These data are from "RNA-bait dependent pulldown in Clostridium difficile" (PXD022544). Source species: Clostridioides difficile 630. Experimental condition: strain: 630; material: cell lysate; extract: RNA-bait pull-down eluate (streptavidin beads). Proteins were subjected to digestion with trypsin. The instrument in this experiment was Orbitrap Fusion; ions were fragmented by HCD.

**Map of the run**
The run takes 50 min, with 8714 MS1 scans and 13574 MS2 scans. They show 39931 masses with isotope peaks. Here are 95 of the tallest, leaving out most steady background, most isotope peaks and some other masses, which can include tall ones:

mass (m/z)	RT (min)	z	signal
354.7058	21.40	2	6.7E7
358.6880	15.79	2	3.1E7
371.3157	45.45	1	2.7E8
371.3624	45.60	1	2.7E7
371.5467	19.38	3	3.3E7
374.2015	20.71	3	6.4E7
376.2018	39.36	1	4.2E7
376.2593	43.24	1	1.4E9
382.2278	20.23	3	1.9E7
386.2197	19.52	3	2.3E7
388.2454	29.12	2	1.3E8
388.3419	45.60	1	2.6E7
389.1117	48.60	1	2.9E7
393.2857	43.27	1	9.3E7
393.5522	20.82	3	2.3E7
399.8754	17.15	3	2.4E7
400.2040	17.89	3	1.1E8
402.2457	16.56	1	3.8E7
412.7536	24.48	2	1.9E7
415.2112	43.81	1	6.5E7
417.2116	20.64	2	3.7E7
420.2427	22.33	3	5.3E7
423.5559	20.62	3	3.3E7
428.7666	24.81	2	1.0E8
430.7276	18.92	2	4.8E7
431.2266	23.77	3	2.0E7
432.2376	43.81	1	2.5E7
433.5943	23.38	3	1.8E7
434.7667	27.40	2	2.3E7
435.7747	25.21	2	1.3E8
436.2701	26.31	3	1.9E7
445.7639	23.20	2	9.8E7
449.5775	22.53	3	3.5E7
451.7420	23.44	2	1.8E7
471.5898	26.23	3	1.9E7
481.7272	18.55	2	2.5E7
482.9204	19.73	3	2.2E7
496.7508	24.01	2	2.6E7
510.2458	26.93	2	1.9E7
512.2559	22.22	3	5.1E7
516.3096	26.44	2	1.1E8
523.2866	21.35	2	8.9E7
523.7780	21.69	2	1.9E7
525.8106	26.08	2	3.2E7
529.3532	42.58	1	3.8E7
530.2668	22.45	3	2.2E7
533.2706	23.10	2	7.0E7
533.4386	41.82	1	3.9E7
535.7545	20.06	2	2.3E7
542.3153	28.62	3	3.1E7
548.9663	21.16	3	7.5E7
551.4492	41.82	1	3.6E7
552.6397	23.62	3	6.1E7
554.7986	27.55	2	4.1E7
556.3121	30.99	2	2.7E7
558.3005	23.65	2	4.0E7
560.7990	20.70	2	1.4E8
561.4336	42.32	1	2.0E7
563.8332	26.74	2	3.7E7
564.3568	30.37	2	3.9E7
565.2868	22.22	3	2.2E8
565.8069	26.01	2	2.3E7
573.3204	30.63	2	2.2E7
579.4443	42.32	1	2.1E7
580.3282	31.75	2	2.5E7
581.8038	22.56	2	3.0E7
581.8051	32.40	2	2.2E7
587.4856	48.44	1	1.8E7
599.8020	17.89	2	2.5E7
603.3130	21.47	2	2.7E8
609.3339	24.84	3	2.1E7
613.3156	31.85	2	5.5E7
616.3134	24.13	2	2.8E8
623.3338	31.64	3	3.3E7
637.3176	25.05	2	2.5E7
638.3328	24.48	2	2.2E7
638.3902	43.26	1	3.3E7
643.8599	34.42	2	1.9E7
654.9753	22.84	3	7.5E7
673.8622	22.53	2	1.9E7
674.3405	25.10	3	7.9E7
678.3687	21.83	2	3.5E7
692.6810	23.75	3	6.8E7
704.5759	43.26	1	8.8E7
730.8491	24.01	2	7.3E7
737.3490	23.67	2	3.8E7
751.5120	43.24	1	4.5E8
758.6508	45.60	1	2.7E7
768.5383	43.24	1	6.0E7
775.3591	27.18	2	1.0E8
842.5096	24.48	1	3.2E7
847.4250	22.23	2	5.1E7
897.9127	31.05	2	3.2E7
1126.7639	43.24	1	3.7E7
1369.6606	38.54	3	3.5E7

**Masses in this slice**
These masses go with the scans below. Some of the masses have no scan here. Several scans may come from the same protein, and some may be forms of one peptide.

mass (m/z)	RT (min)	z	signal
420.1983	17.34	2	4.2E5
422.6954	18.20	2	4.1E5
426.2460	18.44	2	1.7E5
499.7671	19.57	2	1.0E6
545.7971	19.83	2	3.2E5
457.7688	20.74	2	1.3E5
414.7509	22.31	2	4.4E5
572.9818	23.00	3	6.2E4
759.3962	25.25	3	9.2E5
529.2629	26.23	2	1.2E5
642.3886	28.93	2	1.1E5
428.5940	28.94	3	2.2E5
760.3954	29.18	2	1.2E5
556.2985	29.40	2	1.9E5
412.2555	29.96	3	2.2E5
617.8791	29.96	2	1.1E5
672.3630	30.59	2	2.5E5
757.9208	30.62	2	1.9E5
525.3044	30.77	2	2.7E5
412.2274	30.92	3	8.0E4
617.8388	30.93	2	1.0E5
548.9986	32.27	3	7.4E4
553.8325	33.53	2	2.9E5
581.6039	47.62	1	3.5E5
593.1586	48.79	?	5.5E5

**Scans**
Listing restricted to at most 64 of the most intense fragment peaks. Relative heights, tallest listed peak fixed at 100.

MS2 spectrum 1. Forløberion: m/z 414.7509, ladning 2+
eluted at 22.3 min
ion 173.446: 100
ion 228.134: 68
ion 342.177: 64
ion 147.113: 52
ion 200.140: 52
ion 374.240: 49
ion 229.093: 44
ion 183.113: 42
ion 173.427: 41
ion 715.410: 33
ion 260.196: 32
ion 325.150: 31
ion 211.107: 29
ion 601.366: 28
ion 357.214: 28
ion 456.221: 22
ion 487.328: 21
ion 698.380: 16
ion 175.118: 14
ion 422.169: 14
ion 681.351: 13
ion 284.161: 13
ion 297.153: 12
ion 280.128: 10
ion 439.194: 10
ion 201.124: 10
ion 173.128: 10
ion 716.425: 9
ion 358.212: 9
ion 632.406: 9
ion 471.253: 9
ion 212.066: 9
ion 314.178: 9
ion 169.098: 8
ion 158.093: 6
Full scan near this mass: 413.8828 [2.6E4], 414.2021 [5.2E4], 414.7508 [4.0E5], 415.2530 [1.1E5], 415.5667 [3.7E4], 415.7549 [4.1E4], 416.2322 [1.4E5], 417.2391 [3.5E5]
ID: LNNINIK
Estimated confidence: probable
Ion assignments: 147.113 [y1]; 260.196 [y2]; 374.240 [y3]; 487.328 [y4]; 601.366 [y5]; 715.410 [y6]; 358.212 [y6^2+]; 228.134 [b2]; 342.177 [b3]; 357.214 [y3-17]; 698.380 [y6-17]; 211.107 [b2-17]; 325.150 [b3-17]; 200.140 [a2]; 314.178 [a3]; 229.093 [internal NN]; 456.221 [internal NNIN]

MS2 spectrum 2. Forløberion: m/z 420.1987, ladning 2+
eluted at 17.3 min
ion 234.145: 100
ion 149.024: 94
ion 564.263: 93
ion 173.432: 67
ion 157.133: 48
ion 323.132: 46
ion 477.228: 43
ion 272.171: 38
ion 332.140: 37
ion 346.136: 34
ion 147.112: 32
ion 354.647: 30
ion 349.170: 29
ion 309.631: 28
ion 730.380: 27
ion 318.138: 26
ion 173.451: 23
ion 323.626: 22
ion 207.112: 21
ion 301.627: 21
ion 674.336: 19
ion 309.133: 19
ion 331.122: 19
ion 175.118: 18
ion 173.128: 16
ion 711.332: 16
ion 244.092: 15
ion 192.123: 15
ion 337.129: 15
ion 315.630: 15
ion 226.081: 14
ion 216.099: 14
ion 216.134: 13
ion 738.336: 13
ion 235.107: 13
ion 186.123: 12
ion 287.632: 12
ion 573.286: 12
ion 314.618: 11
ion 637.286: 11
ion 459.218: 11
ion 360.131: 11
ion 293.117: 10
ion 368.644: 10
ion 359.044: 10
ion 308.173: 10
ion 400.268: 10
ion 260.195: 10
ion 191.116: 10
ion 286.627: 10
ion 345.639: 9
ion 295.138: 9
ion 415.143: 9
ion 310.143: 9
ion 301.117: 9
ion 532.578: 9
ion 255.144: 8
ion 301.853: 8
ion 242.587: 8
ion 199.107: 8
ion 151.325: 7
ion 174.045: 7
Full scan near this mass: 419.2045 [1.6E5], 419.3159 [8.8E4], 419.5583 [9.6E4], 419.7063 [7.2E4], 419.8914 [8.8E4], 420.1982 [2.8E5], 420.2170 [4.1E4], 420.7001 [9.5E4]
ID: GAFSGADSK
Estimated confidence: secure
Ion assignments: 147.112 [y1]; 234.145 [y2]; 349.170 [y3]; 477.228 [y5]; 564.263 [y6]; 711.332 [y7]; 216.134 [y2-18]; 332.140 [y3-17]; 459.218 [y5-18]; 216.099 [internal SGA]; 244.092 [internal GAD]; 331.122 [internal SGAD]

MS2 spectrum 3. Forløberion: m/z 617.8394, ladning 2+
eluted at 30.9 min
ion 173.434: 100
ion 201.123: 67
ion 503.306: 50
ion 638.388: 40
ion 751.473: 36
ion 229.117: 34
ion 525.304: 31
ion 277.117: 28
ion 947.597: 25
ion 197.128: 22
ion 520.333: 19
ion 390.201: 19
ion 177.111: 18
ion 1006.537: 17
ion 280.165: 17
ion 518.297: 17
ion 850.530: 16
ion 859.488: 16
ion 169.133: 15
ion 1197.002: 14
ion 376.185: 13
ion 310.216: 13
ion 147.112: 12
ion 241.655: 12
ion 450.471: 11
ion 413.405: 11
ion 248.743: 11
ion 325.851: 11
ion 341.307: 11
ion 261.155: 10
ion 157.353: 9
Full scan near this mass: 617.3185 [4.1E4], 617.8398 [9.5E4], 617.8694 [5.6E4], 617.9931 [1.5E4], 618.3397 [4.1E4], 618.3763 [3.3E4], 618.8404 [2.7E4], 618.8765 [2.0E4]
ID: DLFELVKENK
Estimated confidence: secure
Ion assignments: 147.112 [y1]; 261.155 [y2]; 390.201 [y3]; 518.297 [y4]; 859.488 [y7]; 229.117 [b2]; 376.185 [b3]; 201.123 [a2]

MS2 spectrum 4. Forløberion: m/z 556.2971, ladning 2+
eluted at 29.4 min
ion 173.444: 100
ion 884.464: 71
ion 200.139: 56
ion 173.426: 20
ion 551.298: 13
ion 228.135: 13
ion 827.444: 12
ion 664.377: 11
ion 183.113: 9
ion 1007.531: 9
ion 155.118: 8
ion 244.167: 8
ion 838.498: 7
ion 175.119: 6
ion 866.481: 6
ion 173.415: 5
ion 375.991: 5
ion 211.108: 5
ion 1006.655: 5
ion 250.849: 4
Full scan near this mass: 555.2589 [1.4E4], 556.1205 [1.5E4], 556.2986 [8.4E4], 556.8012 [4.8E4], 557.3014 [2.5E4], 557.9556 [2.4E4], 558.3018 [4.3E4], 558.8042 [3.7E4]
ID: NIGYIQFTR
Estimated confidence: secure
Ion assignments: 175.119 [y1]; 551.298 [y4]; 664.377 [y5]; 827.444 [y6]; 884.464 [y7]; 228.135 [b2]; 211.108 [b2-17]; 200.139 [a2]

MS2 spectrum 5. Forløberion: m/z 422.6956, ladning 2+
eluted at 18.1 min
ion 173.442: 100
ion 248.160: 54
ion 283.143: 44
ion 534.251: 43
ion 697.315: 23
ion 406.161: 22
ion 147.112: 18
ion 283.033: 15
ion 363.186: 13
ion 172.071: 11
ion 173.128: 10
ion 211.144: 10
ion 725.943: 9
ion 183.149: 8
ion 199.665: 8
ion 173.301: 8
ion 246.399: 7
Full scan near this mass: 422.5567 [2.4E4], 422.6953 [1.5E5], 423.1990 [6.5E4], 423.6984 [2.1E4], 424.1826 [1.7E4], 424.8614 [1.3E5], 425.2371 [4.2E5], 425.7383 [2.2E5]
ID: FYGNDTK
Estimated confidence: secure
Ion assignments: 147.112 [y1]; 248.160 [y2]; 363.186 [y3]; 534.251 [y5]; 697.315 [y6]; 283.143 [a2]; 172.071 [internal GN]

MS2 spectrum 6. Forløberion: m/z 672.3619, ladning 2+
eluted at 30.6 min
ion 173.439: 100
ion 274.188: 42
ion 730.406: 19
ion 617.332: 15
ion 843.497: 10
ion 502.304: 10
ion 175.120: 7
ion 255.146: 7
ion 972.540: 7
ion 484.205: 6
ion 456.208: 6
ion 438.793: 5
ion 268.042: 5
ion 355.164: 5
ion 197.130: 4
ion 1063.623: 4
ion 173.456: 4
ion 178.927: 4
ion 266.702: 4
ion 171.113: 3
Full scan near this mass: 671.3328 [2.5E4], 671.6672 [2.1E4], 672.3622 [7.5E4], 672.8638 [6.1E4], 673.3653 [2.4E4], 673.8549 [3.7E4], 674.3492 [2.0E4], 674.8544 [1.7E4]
ID: IGSNELIDIDVR
Estimated confidence: secure
Ion assignments: 175.120 [y1]; 274.188 [y2]; 502.304 [y4]; 617.332 [y5]; 730.406 [y6]; 843.497 [y7]; 972.540 [y8]; 171.113 [b2]; 355.164 [b4-17]; 484.205 [b5-17]

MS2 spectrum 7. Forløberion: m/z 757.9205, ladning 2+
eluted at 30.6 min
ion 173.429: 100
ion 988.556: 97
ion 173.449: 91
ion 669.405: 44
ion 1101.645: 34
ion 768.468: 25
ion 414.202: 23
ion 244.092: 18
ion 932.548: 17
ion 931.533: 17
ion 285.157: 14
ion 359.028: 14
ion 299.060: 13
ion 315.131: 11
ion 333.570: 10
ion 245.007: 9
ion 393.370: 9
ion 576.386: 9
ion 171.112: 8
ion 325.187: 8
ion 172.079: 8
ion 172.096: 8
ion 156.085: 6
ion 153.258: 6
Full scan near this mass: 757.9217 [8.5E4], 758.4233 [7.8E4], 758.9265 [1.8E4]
ID: VANEIGYVPNLVAR
Estimated confidence: secure
Ion assignments: 669.405 [y6]; 768.468 [y7]; 931.533 [y8]; 988.556 [y9]; 1101.645 [y10]; 171.112 [b2]; 285.157 [b3]; 414.202 [b4]; 244.092 [internal NE]; 315.131 [internal ANE]; 325.187 [internal PNL]

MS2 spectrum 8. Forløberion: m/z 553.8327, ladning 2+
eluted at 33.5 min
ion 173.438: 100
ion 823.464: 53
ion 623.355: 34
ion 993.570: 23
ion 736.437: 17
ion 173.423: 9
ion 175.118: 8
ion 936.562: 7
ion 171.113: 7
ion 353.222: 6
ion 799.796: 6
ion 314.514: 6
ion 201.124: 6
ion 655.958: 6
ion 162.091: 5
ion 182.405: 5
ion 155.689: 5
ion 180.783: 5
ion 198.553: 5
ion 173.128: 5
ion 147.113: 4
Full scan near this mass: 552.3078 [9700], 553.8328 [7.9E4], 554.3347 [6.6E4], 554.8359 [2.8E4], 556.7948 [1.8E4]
ID: LGISLATLYR
Estimated confidence: secure
Ion assignments: 175.118 [y1]; 623.355 [y5]; 736.437 [y6]; 823.464 [y7]; 936.562 [y8]; 993.570 [y9]; 171.113 [b2]; 353.222 [b4-18]; 173.128 [internal IS-28]; 201.124 [internal IS]

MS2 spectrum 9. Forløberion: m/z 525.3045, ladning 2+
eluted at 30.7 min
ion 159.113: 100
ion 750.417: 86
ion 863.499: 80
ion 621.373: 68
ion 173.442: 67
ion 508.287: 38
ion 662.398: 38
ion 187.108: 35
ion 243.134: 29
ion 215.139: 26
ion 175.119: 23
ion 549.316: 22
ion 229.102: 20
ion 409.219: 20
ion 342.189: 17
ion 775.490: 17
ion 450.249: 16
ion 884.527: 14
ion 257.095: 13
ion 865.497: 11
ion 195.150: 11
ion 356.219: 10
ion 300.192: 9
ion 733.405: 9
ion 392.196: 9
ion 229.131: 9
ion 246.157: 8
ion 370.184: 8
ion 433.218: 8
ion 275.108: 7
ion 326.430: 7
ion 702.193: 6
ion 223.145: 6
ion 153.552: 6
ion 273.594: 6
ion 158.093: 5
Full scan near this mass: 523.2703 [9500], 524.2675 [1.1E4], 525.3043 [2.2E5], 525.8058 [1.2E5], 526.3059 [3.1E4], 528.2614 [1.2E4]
ID: SVIELVYAR
Estimated confidence: secure
Ion assignments: 175.119 [y1]; 246.157 [y2]; 409.219 [y3]; 508.287 [y4]; 621.373 [y5]; 750.417 [y6]; 863.499 [y7]; 187.108 [b2]; 300.192 [b3]; 158.093 [y1-17]; 229.131 [y2-17]; 392.196 [y3-17]; 159.113 [a2]; 215.139 [internal IE-28]; 243.134 [internal IE]; 356.219 [internal IEL]

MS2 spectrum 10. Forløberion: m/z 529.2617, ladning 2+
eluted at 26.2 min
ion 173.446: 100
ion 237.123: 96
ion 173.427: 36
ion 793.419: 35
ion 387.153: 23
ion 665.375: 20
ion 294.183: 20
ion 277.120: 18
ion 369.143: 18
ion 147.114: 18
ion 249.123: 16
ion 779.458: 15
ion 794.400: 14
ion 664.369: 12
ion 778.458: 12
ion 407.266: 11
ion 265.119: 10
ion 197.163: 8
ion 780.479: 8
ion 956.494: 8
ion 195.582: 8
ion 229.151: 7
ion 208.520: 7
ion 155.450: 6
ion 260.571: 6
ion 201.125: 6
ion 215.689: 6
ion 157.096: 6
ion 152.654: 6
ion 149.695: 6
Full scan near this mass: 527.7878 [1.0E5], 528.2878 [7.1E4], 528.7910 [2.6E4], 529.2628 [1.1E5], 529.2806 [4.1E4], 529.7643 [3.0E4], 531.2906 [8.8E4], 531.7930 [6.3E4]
ID: TYEEQIFK
Estimated confidence: secure
Ion assignments: 147.114 [y1]; 294.183 [y2]; 407.266 [y3]; 664.369 [y5]; 793.419 [y6]; 265.119 [b2]; 237.123 [a2]; 369.143 [internal EEQ-18]; 387.153 [internal EEQ]

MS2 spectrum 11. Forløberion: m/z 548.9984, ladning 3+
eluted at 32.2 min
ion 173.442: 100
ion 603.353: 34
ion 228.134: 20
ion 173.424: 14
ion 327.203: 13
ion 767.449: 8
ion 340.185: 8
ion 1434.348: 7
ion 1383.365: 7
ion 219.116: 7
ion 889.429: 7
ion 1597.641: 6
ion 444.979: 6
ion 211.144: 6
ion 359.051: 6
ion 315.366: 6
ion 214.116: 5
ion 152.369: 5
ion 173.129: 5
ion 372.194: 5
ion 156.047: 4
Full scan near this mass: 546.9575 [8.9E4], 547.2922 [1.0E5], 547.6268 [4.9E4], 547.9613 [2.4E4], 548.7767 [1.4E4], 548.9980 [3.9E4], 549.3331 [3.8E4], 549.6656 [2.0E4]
ID: LNVIPLEVPPLRER
Estimated confidence: probable
Ion assignments: 767.449 [y6]; 603.353 [y10^2+]; 228.134 [b2]; 327.203 [b3]; 340.185 [internal PLE]

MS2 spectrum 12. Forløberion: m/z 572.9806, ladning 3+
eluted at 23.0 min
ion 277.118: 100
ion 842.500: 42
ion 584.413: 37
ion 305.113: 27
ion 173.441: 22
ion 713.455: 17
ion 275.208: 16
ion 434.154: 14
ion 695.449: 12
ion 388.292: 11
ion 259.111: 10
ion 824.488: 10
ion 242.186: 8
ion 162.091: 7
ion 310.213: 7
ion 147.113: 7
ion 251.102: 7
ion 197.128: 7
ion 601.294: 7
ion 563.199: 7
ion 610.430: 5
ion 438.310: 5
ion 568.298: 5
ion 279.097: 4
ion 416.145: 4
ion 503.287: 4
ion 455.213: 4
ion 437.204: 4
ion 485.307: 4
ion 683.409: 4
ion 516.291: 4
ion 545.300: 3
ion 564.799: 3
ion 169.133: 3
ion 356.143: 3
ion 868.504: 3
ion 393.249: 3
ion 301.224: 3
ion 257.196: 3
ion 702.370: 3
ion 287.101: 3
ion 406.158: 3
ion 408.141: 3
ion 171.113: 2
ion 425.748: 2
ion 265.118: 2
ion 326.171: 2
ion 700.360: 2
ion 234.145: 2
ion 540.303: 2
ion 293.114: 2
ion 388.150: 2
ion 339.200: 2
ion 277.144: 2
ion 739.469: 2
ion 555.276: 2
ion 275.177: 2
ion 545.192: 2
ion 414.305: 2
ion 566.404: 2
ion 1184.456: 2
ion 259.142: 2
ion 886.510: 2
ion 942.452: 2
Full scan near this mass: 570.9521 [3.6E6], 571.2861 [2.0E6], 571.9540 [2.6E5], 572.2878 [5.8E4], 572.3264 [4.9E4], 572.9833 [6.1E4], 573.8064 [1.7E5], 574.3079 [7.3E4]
ID: unassigned

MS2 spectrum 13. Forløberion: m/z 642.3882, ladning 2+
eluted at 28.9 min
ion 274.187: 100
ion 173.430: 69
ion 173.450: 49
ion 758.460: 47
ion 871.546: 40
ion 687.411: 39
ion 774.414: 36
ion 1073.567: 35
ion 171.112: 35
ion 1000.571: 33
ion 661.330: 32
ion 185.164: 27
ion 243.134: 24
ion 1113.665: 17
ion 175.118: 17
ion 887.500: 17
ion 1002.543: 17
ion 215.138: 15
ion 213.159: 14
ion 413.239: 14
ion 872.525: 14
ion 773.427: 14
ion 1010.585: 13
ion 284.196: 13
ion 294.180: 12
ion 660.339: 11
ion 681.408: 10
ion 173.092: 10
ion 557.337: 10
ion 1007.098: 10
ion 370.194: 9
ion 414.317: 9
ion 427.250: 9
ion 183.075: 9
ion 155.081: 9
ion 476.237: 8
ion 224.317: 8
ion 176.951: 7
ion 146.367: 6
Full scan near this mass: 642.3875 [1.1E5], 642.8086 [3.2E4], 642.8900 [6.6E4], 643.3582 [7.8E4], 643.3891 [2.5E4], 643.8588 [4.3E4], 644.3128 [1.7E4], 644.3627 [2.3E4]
ID: AVLELAGLKDVR
Estimated confidence: secure
Ion assignments: 175.118 [y1]; 274.187 [y2]; 687.411 [y6]; 758.460 [y7]; 871.546 [y8]; 1000.571 [y9]; 1113.665 [y10]; 557.337 [y10^2+]; 171.112 [b2]; 284.196 [b3]; 413.239 [b4]; 1010.585 [b10]; 185.164 [internal VL-28]; 213.159 [internal VL]; 215.138 [internal LE-28]; 243.134 [internal LE]

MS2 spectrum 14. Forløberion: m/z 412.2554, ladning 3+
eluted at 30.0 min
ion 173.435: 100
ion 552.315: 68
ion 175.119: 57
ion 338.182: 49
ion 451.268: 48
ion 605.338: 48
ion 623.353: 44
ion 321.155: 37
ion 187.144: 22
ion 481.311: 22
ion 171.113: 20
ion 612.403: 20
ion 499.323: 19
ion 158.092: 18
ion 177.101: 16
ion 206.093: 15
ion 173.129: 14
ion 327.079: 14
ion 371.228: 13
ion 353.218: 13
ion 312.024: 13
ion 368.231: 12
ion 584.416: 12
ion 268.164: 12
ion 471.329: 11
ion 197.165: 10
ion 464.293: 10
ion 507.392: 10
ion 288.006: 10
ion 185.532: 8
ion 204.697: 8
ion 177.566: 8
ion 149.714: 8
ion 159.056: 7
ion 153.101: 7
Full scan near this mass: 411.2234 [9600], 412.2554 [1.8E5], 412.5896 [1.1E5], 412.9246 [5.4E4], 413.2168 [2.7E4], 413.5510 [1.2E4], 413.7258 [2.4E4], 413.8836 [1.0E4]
ID: KLGISLATLYR
Estimated confidence: secure
Ion assignments: 175.119 [y1]; 338.182 [y2]; 451.268 [y3]; 552.315 [y4]; 623.353 [y5]; 499.323 [b5]; 612.403 [b6]; 158.092 [y1-17]; 321.155 [y2-17]; 605.338 [y5-18]; 481.311 [b5-18]; 471.329 [a5]; 584.416 [a6]; 171.113 [internal LG]; 371.228 [internal LGIS]

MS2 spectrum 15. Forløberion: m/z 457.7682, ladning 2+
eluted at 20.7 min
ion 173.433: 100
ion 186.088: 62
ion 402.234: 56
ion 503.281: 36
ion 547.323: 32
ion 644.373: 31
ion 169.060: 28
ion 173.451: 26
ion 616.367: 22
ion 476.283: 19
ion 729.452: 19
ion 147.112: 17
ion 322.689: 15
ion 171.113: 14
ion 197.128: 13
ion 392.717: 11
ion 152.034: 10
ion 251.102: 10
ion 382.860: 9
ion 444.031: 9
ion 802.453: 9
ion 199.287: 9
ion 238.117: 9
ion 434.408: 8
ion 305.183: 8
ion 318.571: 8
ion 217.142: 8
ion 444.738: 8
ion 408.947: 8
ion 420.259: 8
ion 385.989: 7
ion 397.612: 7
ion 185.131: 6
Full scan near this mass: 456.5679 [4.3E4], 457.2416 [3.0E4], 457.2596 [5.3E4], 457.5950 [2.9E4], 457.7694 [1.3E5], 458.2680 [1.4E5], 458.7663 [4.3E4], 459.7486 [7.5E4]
ID: GQIITPSAK
Estimated confidence: secure
Ion assignments: 147.112 [y1]; 305.183 [y3]; 402.234 [y4]; 503.281 [y5]; 616.367 [y6]; 729.452 [y7]; 186.088 [b2]; 420.259 [y8-18^2+]; 169.060 [b2-17]

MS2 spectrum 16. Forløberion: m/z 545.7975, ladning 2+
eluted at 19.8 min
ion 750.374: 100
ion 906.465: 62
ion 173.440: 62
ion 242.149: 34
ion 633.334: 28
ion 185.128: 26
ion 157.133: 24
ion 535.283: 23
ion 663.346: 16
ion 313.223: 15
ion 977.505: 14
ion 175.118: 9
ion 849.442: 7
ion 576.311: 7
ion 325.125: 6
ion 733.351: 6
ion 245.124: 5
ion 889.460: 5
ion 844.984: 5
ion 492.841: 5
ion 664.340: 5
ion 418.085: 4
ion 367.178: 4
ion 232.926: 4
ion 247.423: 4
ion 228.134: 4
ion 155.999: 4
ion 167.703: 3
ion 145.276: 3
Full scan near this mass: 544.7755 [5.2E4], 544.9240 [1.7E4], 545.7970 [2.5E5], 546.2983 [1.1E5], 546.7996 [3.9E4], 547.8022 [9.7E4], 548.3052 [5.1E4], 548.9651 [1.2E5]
ID: LAGVSQSSVSR
Estimated confidence: secure
Ion assignments: 175.118 [y1]; 535.283 [y5]; 663.346 [y6]; 750.374 [y7]; 849.442 [y8]; 906.465 [y9]; 977.505 [y10]; 185.128 [b2]; 242.149 [b3]; 245.124 [y2-17]; 733.351 [y7-17]; 367.178 [y7-17^2+]; 157.133 [a2]; 228.134 [internal AGV]

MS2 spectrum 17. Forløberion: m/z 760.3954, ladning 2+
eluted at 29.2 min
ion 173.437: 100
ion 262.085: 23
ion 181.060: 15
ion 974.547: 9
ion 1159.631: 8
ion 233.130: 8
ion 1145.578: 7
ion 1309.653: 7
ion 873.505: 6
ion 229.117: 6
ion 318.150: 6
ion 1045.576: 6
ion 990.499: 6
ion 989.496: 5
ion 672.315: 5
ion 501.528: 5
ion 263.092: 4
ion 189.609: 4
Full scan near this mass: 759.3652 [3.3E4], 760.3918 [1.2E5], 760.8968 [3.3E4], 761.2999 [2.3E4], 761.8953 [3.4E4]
ID: NM(ox)VNATIEGLNSLK
Estimated confidence: probable
Ion assignments: 873.505 [y8]; 974.547 [y9]; 1045.576 [y10]; 1159.631 [y11]; 262.085 [b2]

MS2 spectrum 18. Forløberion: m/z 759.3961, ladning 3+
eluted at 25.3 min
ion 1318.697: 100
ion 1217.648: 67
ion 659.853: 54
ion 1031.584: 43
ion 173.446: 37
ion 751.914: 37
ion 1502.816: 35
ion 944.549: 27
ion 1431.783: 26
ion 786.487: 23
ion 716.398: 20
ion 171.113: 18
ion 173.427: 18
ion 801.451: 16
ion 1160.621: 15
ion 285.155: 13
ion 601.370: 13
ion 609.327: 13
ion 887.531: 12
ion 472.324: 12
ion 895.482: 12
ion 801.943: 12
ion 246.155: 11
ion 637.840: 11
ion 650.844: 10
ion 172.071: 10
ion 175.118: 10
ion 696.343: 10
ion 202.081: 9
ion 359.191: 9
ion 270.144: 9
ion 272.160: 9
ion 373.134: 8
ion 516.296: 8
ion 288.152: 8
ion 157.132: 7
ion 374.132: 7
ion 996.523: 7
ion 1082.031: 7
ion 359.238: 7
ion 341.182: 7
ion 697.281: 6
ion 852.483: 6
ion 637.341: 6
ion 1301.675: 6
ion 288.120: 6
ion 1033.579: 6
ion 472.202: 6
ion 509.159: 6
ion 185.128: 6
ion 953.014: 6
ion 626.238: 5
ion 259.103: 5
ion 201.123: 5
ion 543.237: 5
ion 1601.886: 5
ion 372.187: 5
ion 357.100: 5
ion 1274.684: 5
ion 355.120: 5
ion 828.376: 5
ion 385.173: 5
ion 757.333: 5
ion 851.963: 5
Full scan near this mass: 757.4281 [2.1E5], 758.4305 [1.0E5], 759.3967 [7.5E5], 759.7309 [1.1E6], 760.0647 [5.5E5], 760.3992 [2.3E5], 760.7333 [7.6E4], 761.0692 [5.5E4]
ID: IGNSDSTVAITGESGTGKELIAR
Estimated confidence: secure
Ion assignments: 175.118 [y1]; 246.155 [y2]; 359.238 [y3]; 472.324 [y4]; 601.370 [y5]; 786.487 [y7]; 887.531 [y8]; 944.549 [y9]; 1031.584 [y10]; 516.296 [y10^2+]; 1160.621 [y11]; 1217.648 [y12]; 609.327 [y12^2+]; 1318.697 [y13]; 659.853 [y13^2+]; 1431.783 [y14]; 716.398 [y14^2+]; 1502.816 [y15]; 751.914 [y15^2+]; 1601.886 [y16]; 801.451 [y16^2+]; 851.963 [y17^2+]; 895.482 [y18^2+]; 953.014 [y19^2+]; 996.523 [y20^2+]; 1082.031 [y22^2+]; 171.113 [b2]; 285.155 [b3]; 372.187 [b4]; 1301.675 [y13-17]; 650.844 [y13-18^2+]; 757.333 [b8-17]; 828.376 [b9-17]; 157.132 [internal AI-28]; 172.071 [internal GN]; 185.128 [internal AI]; 201.123 [internal TV]; 202.081 [internal NS]; 259.103 [internal GNS]; 272.160 [internal TVA]; 288.120 [internal TGE]; 359.191 [internal STVA]; 374.132 [internal GNSD]

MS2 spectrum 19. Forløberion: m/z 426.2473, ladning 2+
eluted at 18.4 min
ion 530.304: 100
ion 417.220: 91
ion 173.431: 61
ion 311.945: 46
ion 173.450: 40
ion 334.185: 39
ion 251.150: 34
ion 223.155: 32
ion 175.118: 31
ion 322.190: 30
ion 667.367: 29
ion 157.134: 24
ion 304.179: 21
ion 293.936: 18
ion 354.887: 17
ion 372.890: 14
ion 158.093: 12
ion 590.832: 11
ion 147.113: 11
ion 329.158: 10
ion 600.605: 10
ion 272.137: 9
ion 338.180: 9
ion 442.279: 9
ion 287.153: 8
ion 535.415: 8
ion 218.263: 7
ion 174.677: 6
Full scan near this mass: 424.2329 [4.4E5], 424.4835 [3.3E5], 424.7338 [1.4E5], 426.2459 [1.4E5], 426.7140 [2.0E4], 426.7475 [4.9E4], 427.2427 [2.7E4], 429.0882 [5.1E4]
ID: AIHLAGNR
Estimated confidence: secure
Ion assignments: 175.118 [y1]; 417.220 [y4]; 530.304 [y5]; 667.367 [y6]; 334.185 [y6^2+]; 322.190 [b3]; 158.093 [y1-17]; 272.137 [y2-17]; 329.158 [y3-17]; 304.179 [b3-18]; 157.134 [a2]; 223.155 [internal IH-28]; 251.150 [internal IH]

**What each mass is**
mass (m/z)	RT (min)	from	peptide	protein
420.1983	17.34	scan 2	GAFSGADSK	Transcriptional regulator, sigma-54-dependent (Q188F9)
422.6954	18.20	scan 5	FYGNDTK	Transcriptional regulator, sigma-54-dependent (Q188F9)
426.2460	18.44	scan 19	AIHLAGNR	Transcriptional regulator, sigma-54-dependent (Q188F9)
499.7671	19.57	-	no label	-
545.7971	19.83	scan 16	LAGVSQSSVSR	Transcriptional regulator, LacI family (Q189M9)
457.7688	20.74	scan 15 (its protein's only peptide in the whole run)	GQIITPSAK	eutT (rests on one peptide)
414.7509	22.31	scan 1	LNNINIK	Transcriptional regulator, sigma-54-dependent (Q188F9)
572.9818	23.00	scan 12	no label	-
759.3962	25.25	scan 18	IGNSDSTVAITGESGTGKELIAR	Transcriptional regulator, sigma-54-dependent (Q188F9)
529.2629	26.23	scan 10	TYEEQIFK	tyrS
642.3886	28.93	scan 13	AVLELAGLKDVR	rpsE
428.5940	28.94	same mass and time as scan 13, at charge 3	AVLELAGLKDVR	rpsE
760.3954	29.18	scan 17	NM(ox)VNATIEGLNSLK	rpsE
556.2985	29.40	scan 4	NIGYIQFTR	Transcriptional regulator, LacI family (Q189M9)
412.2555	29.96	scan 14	KLGISLATLYR	Transcriptional regulator, sigma-54-dependent (Q188F9)
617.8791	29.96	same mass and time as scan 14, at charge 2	KLGISLATLYR	Transcriptional regulator, sigma-54-dependent (Q188F9)
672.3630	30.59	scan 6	IGSNELIDIDVR	Transcriptional regulator, sigma-54-dependent (Q188F9)
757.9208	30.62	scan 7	VANEIGYVPNLVAR	Transcriptional regulator, LacI family (Q189M9)
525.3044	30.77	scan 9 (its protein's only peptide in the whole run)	SVIELVYAR	eno (rests on one peptide)
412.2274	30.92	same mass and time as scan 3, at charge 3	DLFELVKENK	Transcriptional regulator, sigma-54-dependent (Q188F9)
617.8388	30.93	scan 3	DLFELVKENK	Transcriptional regulator, sigma-54-dependent (Q188F9)
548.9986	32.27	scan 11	LNVIPLEVPPLRER	Transcriptional regulator, sigma-54-dependent (Q188F9)
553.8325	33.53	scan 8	LGISLATLYR	Transcriptional regulator, sigma-54-dependent (Q188F9)
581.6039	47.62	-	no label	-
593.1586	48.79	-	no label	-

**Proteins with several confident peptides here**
- Scans 1, 2, 3, 5, 6, 8, 11, 14, 18 and 19: 10 peptides of Transcriptional regulator, sigma-54-dependent (CD630_20920, Q188F9). These scans cover residues 44-74, 102-110, 152-163, 171-180, 189-202, 280-286, 318-324 and 332-342 of its 346 residues.
- Scans 4, 7 and 16: 3 peptides of Transcriptional regulator, LacI family (CD630_06830, Q189M9). These scans cover residues 20-30, 51-64 and 189-197 of its 340 residues.
- Scans 13 and 17: 2 peptides of Small ribosomal subunit protein uS5 (rpsE, Q18CH3). These scans cover residues 116-127 and 138-151 of its 169 residues.